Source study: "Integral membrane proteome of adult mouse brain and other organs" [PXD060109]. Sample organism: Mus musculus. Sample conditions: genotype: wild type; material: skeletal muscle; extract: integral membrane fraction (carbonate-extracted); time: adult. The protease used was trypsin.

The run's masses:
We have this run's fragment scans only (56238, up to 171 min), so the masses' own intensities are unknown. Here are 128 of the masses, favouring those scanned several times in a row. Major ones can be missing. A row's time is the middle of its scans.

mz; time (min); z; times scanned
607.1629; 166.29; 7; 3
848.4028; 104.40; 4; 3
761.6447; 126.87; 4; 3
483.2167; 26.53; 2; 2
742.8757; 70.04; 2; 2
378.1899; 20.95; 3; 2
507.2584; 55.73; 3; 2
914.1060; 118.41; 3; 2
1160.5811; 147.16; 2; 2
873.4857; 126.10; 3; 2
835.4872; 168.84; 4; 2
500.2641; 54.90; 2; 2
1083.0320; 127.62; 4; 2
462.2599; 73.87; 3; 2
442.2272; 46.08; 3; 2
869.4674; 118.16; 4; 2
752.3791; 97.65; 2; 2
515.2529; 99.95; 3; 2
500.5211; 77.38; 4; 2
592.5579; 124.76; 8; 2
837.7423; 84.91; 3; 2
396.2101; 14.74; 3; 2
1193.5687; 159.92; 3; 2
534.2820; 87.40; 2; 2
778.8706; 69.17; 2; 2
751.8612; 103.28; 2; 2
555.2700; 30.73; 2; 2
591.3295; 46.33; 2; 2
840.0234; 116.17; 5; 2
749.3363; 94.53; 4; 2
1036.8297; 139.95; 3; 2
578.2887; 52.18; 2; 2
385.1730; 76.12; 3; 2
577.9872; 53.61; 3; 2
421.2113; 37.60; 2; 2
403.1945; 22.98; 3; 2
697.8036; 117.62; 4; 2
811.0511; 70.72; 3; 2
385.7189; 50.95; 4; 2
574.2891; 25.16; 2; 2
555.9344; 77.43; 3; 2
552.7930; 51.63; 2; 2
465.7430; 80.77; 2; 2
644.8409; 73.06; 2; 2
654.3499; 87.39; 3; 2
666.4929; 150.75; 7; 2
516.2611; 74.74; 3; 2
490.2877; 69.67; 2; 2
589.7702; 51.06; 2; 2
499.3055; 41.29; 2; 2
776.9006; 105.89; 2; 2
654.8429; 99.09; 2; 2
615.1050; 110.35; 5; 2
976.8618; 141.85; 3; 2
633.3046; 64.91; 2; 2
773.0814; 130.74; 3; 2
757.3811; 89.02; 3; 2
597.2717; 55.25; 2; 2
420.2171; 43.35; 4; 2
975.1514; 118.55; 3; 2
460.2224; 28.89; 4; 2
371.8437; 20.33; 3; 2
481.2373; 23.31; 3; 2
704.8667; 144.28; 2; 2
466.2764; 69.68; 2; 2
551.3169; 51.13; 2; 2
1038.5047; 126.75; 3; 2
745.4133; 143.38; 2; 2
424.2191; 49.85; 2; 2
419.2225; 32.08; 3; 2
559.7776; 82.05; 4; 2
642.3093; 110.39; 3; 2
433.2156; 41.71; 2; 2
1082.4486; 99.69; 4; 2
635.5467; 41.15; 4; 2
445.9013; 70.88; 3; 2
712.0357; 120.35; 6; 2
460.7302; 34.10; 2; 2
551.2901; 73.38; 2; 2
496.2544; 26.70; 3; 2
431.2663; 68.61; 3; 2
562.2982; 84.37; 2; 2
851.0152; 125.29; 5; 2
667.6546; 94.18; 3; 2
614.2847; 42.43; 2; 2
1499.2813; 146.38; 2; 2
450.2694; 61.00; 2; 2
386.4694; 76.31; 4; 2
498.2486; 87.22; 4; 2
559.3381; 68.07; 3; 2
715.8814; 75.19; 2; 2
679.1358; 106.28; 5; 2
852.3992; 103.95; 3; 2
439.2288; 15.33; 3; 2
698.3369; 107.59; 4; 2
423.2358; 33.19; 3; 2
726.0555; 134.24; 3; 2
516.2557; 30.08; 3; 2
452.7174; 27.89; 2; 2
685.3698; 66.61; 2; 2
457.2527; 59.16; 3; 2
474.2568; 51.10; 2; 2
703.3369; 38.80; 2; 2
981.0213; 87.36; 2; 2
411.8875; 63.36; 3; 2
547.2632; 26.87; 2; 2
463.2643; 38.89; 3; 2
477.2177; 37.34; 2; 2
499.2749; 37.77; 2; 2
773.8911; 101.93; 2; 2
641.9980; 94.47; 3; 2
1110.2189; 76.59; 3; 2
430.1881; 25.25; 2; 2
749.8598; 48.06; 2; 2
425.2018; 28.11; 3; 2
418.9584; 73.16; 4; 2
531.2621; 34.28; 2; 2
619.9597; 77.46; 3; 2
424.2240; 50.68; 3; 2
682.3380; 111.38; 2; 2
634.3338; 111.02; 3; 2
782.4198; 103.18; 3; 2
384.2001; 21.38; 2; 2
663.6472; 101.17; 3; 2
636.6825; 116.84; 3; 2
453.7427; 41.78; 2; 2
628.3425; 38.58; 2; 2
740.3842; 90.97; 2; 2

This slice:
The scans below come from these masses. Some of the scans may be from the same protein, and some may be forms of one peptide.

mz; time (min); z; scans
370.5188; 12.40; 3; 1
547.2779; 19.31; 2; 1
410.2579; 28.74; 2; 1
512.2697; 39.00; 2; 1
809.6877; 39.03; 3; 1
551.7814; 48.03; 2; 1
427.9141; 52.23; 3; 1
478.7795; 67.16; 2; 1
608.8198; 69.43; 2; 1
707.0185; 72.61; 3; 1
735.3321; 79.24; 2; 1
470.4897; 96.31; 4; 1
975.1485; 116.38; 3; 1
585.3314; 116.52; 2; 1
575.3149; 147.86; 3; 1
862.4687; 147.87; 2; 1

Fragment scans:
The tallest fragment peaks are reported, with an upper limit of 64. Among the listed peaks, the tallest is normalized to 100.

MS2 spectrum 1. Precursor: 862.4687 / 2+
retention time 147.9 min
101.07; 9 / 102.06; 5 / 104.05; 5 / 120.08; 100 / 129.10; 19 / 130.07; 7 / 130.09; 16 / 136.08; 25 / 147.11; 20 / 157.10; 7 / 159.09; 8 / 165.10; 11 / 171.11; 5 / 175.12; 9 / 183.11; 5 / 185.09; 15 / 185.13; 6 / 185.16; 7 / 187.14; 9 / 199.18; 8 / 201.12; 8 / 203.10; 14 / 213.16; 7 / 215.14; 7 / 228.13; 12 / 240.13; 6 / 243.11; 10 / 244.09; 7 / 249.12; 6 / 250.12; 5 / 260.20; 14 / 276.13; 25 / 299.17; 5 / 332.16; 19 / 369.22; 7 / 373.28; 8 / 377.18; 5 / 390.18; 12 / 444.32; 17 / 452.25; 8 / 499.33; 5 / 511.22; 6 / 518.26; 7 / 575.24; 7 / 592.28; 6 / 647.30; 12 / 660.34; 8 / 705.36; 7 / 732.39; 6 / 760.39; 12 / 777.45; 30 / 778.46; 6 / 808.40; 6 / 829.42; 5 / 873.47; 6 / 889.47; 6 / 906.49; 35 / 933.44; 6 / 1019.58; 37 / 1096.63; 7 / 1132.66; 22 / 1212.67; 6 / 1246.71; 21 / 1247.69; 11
Assigned peaks: 147.11 y1 +K, 260.20 y2 +L, 373.28 y3 +L, 444.32 y4 +A, 777.45 y7 +GFE, 906.49 y8 +E, 1019.58 y9 +I, 1132.66 y10 +L, 1246.71 y11 +N, 203.10 b2 +TT, 592.28 b5 +FQN, 705.36 b6 +L, 129.10 y1-H2O, 130.09 y1-NH3, 889.47 y8-NH3, 185.09 b2-H2O, 332.16 b3-H2O, 575.24 b5-NH3, 185.13 internal-AL, 228.13 internal-NL, 243.11 internal-QN, 249.12 internal-TF, 276.13 internal-FQ, 377.18 internal-TFQ, 390.18 internal-FQN, 101.07 imm. Q, 102.06 imm. E, 120.08 imm. F
Candidate: TTFQNLIEGFEALLK
How sure: near certain
Source protein: Tyrosine-protein kinase JAK1 (Jak1, P52332)

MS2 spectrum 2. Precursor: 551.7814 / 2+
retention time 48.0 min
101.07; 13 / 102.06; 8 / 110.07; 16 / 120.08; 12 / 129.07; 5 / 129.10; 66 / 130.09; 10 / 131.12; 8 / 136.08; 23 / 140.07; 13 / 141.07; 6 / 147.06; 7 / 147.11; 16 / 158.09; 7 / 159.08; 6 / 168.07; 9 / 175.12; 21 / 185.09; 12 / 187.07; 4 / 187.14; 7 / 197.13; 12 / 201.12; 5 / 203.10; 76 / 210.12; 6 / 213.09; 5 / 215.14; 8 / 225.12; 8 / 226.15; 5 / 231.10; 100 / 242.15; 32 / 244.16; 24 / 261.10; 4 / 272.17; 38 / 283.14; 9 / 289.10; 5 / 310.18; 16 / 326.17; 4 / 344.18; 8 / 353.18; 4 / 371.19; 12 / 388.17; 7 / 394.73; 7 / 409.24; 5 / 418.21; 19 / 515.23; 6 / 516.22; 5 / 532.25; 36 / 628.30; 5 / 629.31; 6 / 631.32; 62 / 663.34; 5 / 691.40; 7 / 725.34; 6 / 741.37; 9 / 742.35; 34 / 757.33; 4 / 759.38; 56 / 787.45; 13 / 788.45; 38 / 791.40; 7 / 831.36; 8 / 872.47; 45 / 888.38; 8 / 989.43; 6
Assigned peaks: 147.11 y1 +K, 244.16 y2 +P, 418.21 y3 +C(pam), 532.25 y4 +N, 631.32 y5 +V, 759.38 y6 +Q, 872.47 y7 +I, 231.10 b2 +TE, 344.18 b3 +I, 129.10 y1-H2O, 130.09 y1-NH3, 226.15 y2-H2O, 515.23 y4-NH3, 742.35 y6-NH3, 213.09 b2-H2O, 326.17 b3-H2O, 203.10 a2, 242.15 internal-IQ, 261.10 internal-NC(pam)-CO, 289.10 internal-NC(pam), 388.17 internal-VNC(pam), 516.22 internal-QVNC(pam), 101.07 imm. Q, 102.06 imm. E
Candidate: TEIQVNC(pam)PK
How sure: very likely
Source protein: Synaptophysin-like protein 1 (Sypl1, O09117)

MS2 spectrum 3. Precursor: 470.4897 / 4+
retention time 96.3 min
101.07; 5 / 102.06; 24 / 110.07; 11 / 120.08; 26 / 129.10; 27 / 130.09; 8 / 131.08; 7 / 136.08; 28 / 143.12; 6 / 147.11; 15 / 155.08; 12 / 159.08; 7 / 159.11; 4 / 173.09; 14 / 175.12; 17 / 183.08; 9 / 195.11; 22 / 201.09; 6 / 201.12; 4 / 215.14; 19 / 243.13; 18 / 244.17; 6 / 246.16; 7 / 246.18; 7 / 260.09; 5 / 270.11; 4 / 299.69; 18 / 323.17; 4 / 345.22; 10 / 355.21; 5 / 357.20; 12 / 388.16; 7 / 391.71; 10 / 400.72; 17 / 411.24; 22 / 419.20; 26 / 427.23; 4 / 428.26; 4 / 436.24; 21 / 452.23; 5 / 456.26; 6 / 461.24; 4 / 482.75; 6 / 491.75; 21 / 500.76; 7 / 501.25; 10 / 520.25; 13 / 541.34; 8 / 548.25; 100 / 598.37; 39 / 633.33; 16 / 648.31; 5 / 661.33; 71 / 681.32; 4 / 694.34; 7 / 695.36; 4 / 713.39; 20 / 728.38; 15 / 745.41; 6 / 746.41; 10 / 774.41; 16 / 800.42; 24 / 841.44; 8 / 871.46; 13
Assigned peaks: 147.11 y1 +K, 244.17 y2 +P, 633.33 b5, 452.23 b7++ +RN, 500.76 b8++ +P, 129.10 y1-H2O, 130.09 y1-NH3, 491.75 b8-H2O++, 101.07 imm. Q, 102.06 imm. E, 136.08 imm. Y
Candidate: ILQDYRNPLMEMEPK via the M+2 peak
How sure: toss-up
Source protein: Rho guanine nucleotide exchange factor 10-like protein (Arhgef10l, A2AWP8), if the peptide is right

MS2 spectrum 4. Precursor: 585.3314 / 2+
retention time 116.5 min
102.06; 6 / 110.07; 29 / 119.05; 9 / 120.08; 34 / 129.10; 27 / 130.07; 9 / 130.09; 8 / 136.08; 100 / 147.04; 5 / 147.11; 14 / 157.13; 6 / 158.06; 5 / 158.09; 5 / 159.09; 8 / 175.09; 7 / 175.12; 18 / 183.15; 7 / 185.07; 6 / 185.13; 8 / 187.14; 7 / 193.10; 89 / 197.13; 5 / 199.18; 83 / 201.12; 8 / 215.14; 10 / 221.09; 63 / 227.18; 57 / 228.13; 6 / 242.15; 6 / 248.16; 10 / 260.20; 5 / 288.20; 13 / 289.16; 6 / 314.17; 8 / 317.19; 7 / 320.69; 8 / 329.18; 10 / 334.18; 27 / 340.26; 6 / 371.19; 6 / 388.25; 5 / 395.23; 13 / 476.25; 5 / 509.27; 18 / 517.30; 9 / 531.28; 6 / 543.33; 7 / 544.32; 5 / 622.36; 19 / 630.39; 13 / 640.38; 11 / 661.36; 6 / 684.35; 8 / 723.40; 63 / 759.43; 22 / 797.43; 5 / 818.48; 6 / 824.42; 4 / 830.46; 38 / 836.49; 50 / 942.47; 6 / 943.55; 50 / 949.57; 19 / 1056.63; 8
Assigned peaks: 147.11 y1 +K, 248.16 y2 +T, 395.23 y3 +F, 509.27 y4 +N, 622.36 y5 +L, 723.40 y6 +T, 836.49 y7 +L, 949.57 y8 +L, 221.09 b2 +GY, 334.18 b3 +L, 129.10 y1-H2O, 130.09 y1-NH3, 818.48 y7-H2O, 193.10 a2, 187.14 internal-LT-CO, 197.13 internal-LT-H2O, 215.14 internal-LT, 228.13 internal-LN, 329.18 internal-TLN, 476.25 internal-TLNF, 120.08 imm. F, 136.08 imm. Y
Candidate: GYLLTLNFTK
How sure: near certain
Source protein: Lysosome-associated membrane glycoprotein 1 (Lamp1, P11438)
Further peaks fit a co-eluting peptide: ILLAELEQLK, 2+, precursor 585.36. Ions: 227.18 b2, 260.20 y2, 340.26 b3, 388.25 y3, 517.30 y4, 630.39 y5, 759.43 y6, 830.46 y7, 943.55 y8, 1056.63 y9

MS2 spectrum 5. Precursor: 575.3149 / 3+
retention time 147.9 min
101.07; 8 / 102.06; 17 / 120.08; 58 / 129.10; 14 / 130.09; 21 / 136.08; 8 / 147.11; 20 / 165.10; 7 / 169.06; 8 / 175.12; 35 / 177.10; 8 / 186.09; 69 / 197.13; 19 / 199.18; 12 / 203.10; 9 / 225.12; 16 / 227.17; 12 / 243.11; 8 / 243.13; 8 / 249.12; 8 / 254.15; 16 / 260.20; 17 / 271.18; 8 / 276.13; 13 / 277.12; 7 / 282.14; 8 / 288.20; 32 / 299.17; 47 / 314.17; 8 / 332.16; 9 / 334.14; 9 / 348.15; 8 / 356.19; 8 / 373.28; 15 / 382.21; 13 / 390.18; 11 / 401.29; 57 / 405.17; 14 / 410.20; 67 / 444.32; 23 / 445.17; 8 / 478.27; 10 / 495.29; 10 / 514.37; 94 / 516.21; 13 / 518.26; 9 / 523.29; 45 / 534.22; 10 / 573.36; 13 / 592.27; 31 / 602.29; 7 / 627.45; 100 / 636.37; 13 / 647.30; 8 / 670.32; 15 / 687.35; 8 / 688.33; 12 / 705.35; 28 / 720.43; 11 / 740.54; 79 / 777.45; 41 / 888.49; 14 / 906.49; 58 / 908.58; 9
Same neutral mass as scan 1, in a different charge state and at about the same time. The peaks in common include that scan's b5, b6, y1, y2, y3, y4, y7 and y8.
Assigned peaks: 147.11 y1 +K, 260.20 y2 +L, 373.28 y3 +L, 444.32 y4 +A, 573.36 y5 +E, 720.43 y6 +F, 777.45 y7 +G, 906.49 y8 +E, 203.10 b2 +TT, 592.27 b5 +FQN, 705.35 b6 +L, 129.10 y1-H2O, 130.09 y1-NH3, 888.49 y8-H2O, 332.16 b3-H2O, 687.35 b6-H2O, 688.33 b6-NH3, 314.17 internal-EAL, 334.14 internal-EGF, 348.15 internal-FEA, 356.19 internal-QNL, 390.18 internal-FQN, 405.17 internal-GFEA, 101.07 imm. Q, 102.06 imm. E, 120.08 imm. F
Candidate: TTFQNLIEGFEALLK
How sure: near certain
Source protein: Tyrosine-protein kinase JAK1 (Jak1, P52332)

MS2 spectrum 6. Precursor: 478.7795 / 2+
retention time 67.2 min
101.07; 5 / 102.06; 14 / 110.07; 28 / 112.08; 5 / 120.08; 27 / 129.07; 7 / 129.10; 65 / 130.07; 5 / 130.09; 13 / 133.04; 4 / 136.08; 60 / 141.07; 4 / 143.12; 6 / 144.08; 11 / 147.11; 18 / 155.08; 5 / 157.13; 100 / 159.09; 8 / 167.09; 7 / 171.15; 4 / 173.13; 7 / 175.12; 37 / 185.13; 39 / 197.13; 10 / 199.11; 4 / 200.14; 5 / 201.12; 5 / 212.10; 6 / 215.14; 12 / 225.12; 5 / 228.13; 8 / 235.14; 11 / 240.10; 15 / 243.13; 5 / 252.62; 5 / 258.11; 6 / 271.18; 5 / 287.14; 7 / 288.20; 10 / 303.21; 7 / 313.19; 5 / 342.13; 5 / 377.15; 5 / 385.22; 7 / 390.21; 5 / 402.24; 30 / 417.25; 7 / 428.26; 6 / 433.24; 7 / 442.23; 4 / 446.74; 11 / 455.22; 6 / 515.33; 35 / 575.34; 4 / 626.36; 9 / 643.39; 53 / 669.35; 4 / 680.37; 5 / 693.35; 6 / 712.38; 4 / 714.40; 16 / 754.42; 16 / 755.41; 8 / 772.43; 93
Assigned peaks: 175.12 y1 +R, 288.20 y2 +I, 402.24 y3 +N, 515.33 y4 +I, 643.39 y5 +Q, 772.43 y6 +E, 185.13 b2 +AL, 442.23 b4 +EQ, 271.18 y2-NH3, 385.22 y3-NH3, 626.36 y5-NH3, 754.42 y6-H2O, 755.41 y6-NH3, 157.13 a2, 200.14 internal-IN-CO, 215.14 internal-LE-CO, 225.12 internal-LE-H2O, 228.13 internal-IN, 240.10 internal-EQ-H2O, 243.13 internal-LE, 258.11 internal-EQ, 101.07 imm. Q, 102.06 imm. E
Candidate: ALEQINIR
How sure: near certain
Source protein: Dystrophin-related protein 2 (Drp2, Q05AA6)

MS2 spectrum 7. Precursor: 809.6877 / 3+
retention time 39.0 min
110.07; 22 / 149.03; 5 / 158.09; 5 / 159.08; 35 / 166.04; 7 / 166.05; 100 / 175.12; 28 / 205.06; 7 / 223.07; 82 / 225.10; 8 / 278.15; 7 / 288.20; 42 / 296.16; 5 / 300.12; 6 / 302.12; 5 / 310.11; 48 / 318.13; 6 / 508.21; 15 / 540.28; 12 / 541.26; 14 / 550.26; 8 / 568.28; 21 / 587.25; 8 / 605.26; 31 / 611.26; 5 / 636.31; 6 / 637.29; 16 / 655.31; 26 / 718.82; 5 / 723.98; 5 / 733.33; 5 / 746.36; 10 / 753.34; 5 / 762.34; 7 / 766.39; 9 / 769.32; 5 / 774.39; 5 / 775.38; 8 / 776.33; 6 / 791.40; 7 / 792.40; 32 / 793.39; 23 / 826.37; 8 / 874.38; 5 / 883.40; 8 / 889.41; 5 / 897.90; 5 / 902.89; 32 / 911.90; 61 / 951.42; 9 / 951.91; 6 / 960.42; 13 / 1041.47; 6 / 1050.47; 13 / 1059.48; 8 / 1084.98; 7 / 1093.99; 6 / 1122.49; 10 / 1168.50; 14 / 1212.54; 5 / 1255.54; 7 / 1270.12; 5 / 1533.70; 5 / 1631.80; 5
Assigned peaks: 166.05 y1 +M(ox), 223.07 y2 +G, 310.11 y3 +S, 508.21 y5 +PT, 605.26 y6 +P, 776.33 y9 +GGG, 318.13 b3 +ETS, 568.28 b5 +LH, 655.31 b6 +S, 1212.54 b12, 718.82 b14++ +SH, 762.34 b15++ +S, 826.37 b16++ +Q, 883.40 b18++ +GG, 911.90 b19++ +G, 960.42 b20++ +P, 1059.48 b22++ +PT, 159.08 y2-CH4SO, 205.06 y2-H2O, 541.26 y6-CH4SO, 587.25 y6-H2O, 300.12 b3-H2O, 550.26 b5-H2O, 637.29 b6-H2O, 753.34 b15-H2O++, 874.38 b18-H2O++, 902.89 b19-H2O++, 951.42 b20-H2O++, 951.91 b20-NH3++, 1050.47 b22-H2O++, 1093.99 b23-H2O++, 1122.49 b24-H2O++, 540.28 a5, 225.10 internal-HS, 278.15 internal-PPT-H2O, 296.16 internal-PPT, 110.07 imm. H
Candidate: ETSLHSPSNTSASHSQGGGPPTSGM(ox)
How sure: near certain
Source protein: Synaptophysin-like protein 1 (Sypl1, O09117)

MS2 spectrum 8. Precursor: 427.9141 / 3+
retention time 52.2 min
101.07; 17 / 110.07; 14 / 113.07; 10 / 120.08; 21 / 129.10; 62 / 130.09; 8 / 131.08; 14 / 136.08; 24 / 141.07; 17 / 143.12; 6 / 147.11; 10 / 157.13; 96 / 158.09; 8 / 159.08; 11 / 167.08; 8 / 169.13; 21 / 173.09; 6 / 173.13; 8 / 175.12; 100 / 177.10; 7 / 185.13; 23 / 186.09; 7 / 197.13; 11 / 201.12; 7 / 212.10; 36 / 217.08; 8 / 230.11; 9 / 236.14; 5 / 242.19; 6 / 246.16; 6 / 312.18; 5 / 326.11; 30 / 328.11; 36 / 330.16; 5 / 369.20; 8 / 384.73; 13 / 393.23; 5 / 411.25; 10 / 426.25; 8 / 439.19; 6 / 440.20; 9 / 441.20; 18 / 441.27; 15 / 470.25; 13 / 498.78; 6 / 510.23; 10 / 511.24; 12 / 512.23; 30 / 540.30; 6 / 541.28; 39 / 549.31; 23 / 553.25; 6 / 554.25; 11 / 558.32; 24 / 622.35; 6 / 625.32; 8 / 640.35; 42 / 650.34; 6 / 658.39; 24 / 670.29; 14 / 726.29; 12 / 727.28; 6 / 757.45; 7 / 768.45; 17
Assigned peaks: 175.12 y1 +R, 312.18 y2 +H, 369.20 y3 +G, 470.25 y4 +T, 541.28 y5 +A, 640.35 y6 +V, 768.45 y7 +K, 384.73 y7++, 441.27 y8++ +I, 498.78 y9++ +D, 549.31 y10++ +T, 185.13 b2 +AL, 158.09 y1-NH3, 540.30 y10-H2O++, 157.13 a2, 131.08 internal-TG-CO, 141.07 internal-TG-H2O, 159.08 internal-TG, 173.09 internal-AT, 212.10 internal-ATG-H2O, 217.08 internal-TD, 230.11 internal-ATG, 242.19 internal-IK, 330.16 internal-LTD, 110.07 imm. H
Candidate: ALTDIKVATGHR
How sure: near certain
Source protein: Synaptophysin-like protein 1 (Sypl1, O09117)

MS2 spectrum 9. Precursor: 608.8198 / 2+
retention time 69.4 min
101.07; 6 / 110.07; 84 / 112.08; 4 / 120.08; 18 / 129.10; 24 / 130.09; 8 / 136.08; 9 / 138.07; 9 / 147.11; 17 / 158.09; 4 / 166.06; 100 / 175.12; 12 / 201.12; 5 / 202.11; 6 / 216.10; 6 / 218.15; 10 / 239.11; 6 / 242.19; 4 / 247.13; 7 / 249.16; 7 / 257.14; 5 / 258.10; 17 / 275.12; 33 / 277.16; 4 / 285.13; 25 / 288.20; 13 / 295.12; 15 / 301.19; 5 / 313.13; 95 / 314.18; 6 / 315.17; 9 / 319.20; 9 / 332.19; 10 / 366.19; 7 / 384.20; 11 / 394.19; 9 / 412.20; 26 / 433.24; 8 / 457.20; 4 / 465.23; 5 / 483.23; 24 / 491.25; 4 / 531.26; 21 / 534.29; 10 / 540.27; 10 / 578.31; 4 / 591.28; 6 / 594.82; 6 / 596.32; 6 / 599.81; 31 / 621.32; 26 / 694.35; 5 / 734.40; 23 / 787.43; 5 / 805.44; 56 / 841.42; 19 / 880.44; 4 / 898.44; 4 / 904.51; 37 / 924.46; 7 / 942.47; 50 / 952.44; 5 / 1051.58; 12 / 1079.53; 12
Assigned peaks: 147.11 y1 +K, 218.15 y2 +A, 319.20 y3 +T, 433.24 y4 +N, 534.29 y5 +T, 621.32 y6 +S, 734.40 y7 +L, 805.44 y8 +A, 904.51 y9 +V, 1051.58 y10 +F, 166.06 b1 +(fo)-H, 313.13 b2 +F, 412.20 b3 +V, 483.23 b4 +A, 596.32 b5 +L, 898.44 b8 +STN, 129.10 y1-H2O, 130.09 y1-NH3, 201.12 y2-NH3, 301.19 y3-H2O, 787.43 y8-H2O, 295.12 b2-H2O, 394.19 b3-H2O, 465.23 b4-H2O, 578.31 b5-H2O, 880.44 b8-H2O, 491.25 b9-H2O++, 138.07 a1, 285.13 a2, 384.20 a3, 599.81 prec-H2O++, 216.10 internal-TN, 110.07 imm. H, 120.08 imm. F
Candidate: (fo)-HFVALSTNTAK
How sure: very likely
Source protein: Glucose-6-phosphate isomerase (Gpi, P06745)

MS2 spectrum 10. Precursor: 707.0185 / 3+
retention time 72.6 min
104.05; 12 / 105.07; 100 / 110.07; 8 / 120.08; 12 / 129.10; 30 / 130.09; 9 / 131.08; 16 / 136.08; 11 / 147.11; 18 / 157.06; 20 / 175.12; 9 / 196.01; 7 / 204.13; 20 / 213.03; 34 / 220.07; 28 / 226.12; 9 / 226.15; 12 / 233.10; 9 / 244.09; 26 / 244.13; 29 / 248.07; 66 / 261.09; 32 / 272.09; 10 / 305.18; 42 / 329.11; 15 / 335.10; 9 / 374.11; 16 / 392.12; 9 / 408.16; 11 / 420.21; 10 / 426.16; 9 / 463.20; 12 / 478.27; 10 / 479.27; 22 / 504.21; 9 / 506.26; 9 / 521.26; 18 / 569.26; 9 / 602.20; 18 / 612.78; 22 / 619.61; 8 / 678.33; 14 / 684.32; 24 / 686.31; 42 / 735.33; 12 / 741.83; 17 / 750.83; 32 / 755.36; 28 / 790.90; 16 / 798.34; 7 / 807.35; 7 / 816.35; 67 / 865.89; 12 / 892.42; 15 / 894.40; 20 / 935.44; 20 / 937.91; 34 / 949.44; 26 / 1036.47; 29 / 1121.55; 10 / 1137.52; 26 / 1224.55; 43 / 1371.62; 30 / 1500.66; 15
Assigned peaks: 175.12 y1 +R, 506.26 y4 +TET, 735.33 y6 +ND, 935.44 y8 +SL, 1121.55 y10 +SV, 678.33 y12++ +PH, 790.90 y14++ +PK, 157.06 b1 +(fo)-Q, 272.09 b2 +D, 329.11 b3 +G, 426.16 b4 +P, 244.09 a2, 110.07 imm. H
Candidate: (fo)-QDGPLPKPHSVSLNDTETR
How sure: toss-up
Source protein: Vesicle-associated membrane protein-associated protein A (Vapa, Q9WV55), if the peptide is right

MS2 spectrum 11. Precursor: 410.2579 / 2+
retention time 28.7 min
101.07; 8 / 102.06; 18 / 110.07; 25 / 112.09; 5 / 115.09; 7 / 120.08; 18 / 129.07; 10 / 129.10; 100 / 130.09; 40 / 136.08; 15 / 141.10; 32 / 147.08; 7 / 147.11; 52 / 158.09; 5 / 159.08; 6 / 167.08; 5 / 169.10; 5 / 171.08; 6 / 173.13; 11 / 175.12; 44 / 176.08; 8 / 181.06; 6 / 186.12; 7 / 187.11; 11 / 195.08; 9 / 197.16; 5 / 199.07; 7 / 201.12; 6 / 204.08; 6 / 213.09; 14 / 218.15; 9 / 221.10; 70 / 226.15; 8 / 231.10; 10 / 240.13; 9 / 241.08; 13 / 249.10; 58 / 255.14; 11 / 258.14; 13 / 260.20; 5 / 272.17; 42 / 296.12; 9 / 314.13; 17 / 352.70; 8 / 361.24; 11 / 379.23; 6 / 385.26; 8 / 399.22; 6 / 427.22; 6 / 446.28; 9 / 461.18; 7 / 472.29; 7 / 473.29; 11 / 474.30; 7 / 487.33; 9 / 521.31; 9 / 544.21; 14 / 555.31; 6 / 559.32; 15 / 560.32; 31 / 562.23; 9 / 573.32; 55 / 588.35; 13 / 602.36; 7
Assigned peaks: 147.11 y1 +K, 260.20 y2 +I, 521.31 y4 +FN, 446.28 b4, 560.32 b5 +N, 129.10 y1-H2O, 130.09 y1-NH3, 120.08 imm. F
Candidate: KAVFNIK
How sure: long shot
Competing matches: KGIK(fo)FAK (long shot)
More than one peptide fits the precursor and some of the fragments.

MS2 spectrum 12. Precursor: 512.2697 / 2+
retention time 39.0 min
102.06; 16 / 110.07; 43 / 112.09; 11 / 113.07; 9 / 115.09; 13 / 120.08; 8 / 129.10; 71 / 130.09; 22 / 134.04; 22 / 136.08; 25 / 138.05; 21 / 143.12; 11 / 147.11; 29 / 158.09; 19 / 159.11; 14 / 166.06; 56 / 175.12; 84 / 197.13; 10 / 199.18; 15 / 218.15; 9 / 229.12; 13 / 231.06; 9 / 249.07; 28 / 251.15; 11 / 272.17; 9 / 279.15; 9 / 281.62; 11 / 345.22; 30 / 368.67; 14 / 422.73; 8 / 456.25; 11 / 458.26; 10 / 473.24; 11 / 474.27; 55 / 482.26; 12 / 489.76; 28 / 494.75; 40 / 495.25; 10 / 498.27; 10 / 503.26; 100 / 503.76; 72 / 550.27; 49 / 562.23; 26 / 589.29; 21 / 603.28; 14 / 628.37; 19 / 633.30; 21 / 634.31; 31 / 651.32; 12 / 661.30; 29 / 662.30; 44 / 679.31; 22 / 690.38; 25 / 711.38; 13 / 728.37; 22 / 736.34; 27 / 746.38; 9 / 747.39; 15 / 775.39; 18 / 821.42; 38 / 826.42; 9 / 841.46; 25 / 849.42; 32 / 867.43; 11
Assigned peaks: 175.12 y1 +R, 345.22 y3 +GL, 474.27 y4 +E, 589.29 y5 +D, 166.06 b1 +(fo)-H, 279.15 b2 +L, 550.27 b4 +RD, 679.31 b5 +E, 736.34 b6 +G, 368.67 b6++, 849.42 b7 +L, 158.09 y1-NH3, 456.25 y4-H2O, 728.37 y6-NH3, 841.46 y7-NH3, 251.15 a2, 651.32 a5, 821.42 a7, 503.26 prec-H2O++, 503.76 prec-NH3++, 102.06 imm. E, 110.07 imm. H, 112.09 imm. R-NH3
Candidate: (fo)-HLRDEGLR
How sure: very likely
Source protein: Vesicle-associated membrane protein-associated protein A (Vapa, Q9WV55)

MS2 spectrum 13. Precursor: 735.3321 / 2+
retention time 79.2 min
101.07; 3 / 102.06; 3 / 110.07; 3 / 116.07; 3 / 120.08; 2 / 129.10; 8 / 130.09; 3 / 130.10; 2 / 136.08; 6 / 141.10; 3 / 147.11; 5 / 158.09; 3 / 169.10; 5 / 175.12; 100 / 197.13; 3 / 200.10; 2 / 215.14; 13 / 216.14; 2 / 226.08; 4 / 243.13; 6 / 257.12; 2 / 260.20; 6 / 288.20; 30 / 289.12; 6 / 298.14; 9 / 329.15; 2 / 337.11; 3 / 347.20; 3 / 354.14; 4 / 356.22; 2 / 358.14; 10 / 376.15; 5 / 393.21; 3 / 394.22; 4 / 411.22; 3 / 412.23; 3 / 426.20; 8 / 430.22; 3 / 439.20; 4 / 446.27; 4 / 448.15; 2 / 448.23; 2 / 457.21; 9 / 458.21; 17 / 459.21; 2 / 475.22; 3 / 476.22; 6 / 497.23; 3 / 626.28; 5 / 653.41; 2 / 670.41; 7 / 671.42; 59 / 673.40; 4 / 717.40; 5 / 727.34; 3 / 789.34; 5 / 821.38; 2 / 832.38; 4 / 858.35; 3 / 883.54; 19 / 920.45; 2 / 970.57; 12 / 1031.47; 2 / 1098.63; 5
Assigned peaks: no assignments
Candidate: no peptide assigned

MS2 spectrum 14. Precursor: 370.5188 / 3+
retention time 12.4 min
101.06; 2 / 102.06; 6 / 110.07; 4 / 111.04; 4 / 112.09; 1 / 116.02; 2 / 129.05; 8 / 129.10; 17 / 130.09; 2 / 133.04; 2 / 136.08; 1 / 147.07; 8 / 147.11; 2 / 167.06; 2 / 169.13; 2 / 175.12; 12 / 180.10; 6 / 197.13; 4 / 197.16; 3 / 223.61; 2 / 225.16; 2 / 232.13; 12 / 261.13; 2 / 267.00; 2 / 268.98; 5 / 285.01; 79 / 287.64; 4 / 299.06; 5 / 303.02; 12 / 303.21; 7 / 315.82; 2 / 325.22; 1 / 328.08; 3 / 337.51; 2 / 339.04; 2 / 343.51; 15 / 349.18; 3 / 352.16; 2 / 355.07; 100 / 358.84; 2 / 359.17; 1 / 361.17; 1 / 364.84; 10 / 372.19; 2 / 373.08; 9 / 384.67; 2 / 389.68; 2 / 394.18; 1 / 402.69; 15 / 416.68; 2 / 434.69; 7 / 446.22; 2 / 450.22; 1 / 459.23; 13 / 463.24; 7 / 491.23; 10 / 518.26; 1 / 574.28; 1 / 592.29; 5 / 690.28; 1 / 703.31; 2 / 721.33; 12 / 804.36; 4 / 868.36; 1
Assigned peaks: 175.12 y1 +R, 303.21 y2 +K, 463.24 y3 +C(cam), 232.13 y3++, 592.29 y4 +E, 721.33 y5 +E, 361.17 y5++, 868.36 y6 +M(ox), 434.69 y6++, 491.23 y7++ +L, 518.26 b4, 446.22 y3-NH3, 223.61 y3-NH3++, 574.28 y4-H2O, 287.64 y4-H2O++, 703.31 y5-H2O, 352.16 y5-H2O++, 804.36 y6-CH4SO, 402.69 y6-CH4SO++, 459.23 y7-CH4SO++, 225.16 b2-NH3, 325.22 b3-CH4SO, 349.18 prec-CH4SO+++, 364.84 prec-NH3+++, 102.06 imm. E, 112.09 imm. R-NH3, 133.04 imm. C(cam)
Candidate: KLM(ox)EEC(cam)KR
How sure: near certain
Source protein: Vesicle-associated membrane protein-associated protein A (Vapa, Q9WV55)

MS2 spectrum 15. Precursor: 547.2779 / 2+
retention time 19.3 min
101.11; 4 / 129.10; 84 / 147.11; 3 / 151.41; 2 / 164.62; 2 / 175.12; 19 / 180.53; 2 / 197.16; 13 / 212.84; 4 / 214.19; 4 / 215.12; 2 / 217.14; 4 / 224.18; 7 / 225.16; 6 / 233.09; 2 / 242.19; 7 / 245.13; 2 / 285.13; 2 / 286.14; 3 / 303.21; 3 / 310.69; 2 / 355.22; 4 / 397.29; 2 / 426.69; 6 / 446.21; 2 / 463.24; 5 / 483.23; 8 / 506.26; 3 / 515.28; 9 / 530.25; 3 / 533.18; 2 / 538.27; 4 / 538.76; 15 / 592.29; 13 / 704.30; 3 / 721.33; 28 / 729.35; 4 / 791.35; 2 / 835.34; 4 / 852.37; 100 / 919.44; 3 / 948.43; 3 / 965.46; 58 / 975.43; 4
Against scan 14, this peptide measures about 15.99 Da lighter. The peaks in common include that scan's y1, y2, y3, y4 and y5. Shifted by that mass, divided by the ion's charge: that scan's y6 to 852.37, y6++ to 426.69, y7++ to 483.23.
Assigned peaks: 175.12 y1 +R, 303.21 y2 +K, 463.24 y3 +C(cam), 592.29 y4 +E, 721.33 y5 +E, 852.37 y6 +M, 426.69 y6++, 965.46 y7 +L, 483.23 y7++, 242.19 b2 +KL, 791.35 b6, 919.44 b7 +K, 446.21 y3-NH3, 704.30 y5-NH3, 835.34 y6-NH3, 948.43 y7-NH3, 224.18 b2-H2O, 225.16 b2-NH3, 355.22 b3-H2O, 101.11 a1, 214.19 a2, 538.27 prec-H2O++, 538.76 prec-NH3++, 217.14 internal-LM-CO, 245.13 internal-LM
Candidate: KLMEEC(cam)KR
How sure: near certain
Source protein: Vesicle-associated membrane protein-associated protein A (Vapa, Q9WV55)

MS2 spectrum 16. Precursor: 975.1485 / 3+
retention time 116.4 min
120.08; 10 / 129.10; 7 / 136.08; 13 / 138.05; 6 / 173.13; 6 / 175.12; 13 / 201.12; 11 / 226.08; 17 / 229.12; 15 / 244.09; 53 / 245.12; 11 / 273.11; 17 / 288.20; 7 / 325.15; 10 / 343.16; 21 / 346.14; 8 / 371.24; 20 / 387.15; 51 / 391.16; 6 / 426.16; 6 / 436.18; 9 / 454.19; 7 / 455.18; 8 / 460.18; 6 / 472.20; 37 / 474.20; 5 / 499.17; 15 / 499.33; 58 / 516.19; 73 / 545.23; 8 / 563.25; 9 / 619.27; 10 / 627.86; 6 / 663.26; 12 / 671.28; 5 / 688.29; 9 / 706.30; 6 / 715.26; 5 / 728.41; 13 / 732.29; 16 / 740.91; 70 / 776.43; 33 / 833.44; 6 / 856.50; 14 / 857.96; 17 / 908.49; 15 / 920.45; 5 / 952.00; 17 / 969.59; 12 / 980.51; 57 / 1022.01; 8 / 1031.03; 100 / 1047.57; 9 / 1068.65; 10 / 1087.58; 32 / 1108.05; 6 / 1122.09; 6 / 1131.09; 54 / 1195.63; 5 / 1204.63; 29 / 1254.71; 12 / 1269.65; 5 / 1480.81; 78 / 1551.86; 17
Assigned peaks: 175.12 y1 +R, 563.25 y4 +C(cam)LD, 120.08 imm. F, 136.08 imm. Y
Candidate: ADLEVLTYYRYQLNLFARMC(cam)LDR
How sure: long shot
Competing matches: FSVSTM(ox)HHFGLGKKSLEQ(deam)WVTEEAR via the M+2 peak (long shot)

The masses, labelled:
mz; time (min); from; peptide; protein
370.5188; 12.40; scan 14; KLM(ox)EEC(cam)KR; Vapa
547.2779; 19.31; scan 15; KLMEEC(cam)KR; Vapa
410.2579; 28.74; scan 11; KAVFNIK (only a guess); -
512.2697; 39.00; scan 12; (fo)-HLRDEGLR; Vapa
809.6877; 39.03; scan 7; ETSLHSPSNTSASHSQGGGPPTSGM(ox); Sypl1
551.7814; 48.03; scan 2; TEIQVNC(pam)PK; Sypl1
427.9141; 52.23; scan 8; ALTDIKVATGHR; Sypl1
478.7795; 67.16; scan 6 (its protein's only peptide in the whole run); ALEQINIR; Drp2 (rests on one peptide)
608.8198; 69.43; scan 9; (fo)-HFVALSTNTAK; Gpi
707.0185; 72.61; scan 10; (fo)-QDGPLPKPHSVSLNDTETR (only a guess); Vapa, if the peptide is right
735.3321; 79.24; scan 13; unknown; -
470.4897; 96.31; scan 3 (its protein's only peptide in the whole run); ILQDYRNPLMEMEPK via the M+2 peak (uncertain); Arhgef10l, if the peptide is right (rests on one peptide)
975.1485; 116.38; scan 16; ADLEVLTYYRYQLNLFARMC(cam)LDR (only a guess); -
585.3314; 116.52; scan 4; GYLLTLNFTK; Lamp1
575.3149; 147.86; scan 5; TTFQNLIEGFEALLK; Jak1
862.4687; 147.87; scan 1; TTFQNLIEGFEALLK; Jak1

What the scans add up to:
- Scans 2, 7 and 8: 3 peptides of Synaptophysin-like protein 1 (Sypl1, O09117). These scans cover residues 58-66, 175-186 and 237-261 of its 261 residues.
- Scans 12, 14 and 15: 2 peptides of Vesicle-associated membrane protein-associated protein A (Vapa, Q9WV55). These scans cover residues 174-181 and 195-202 of its 249 residues. Scan 10 may belong here too.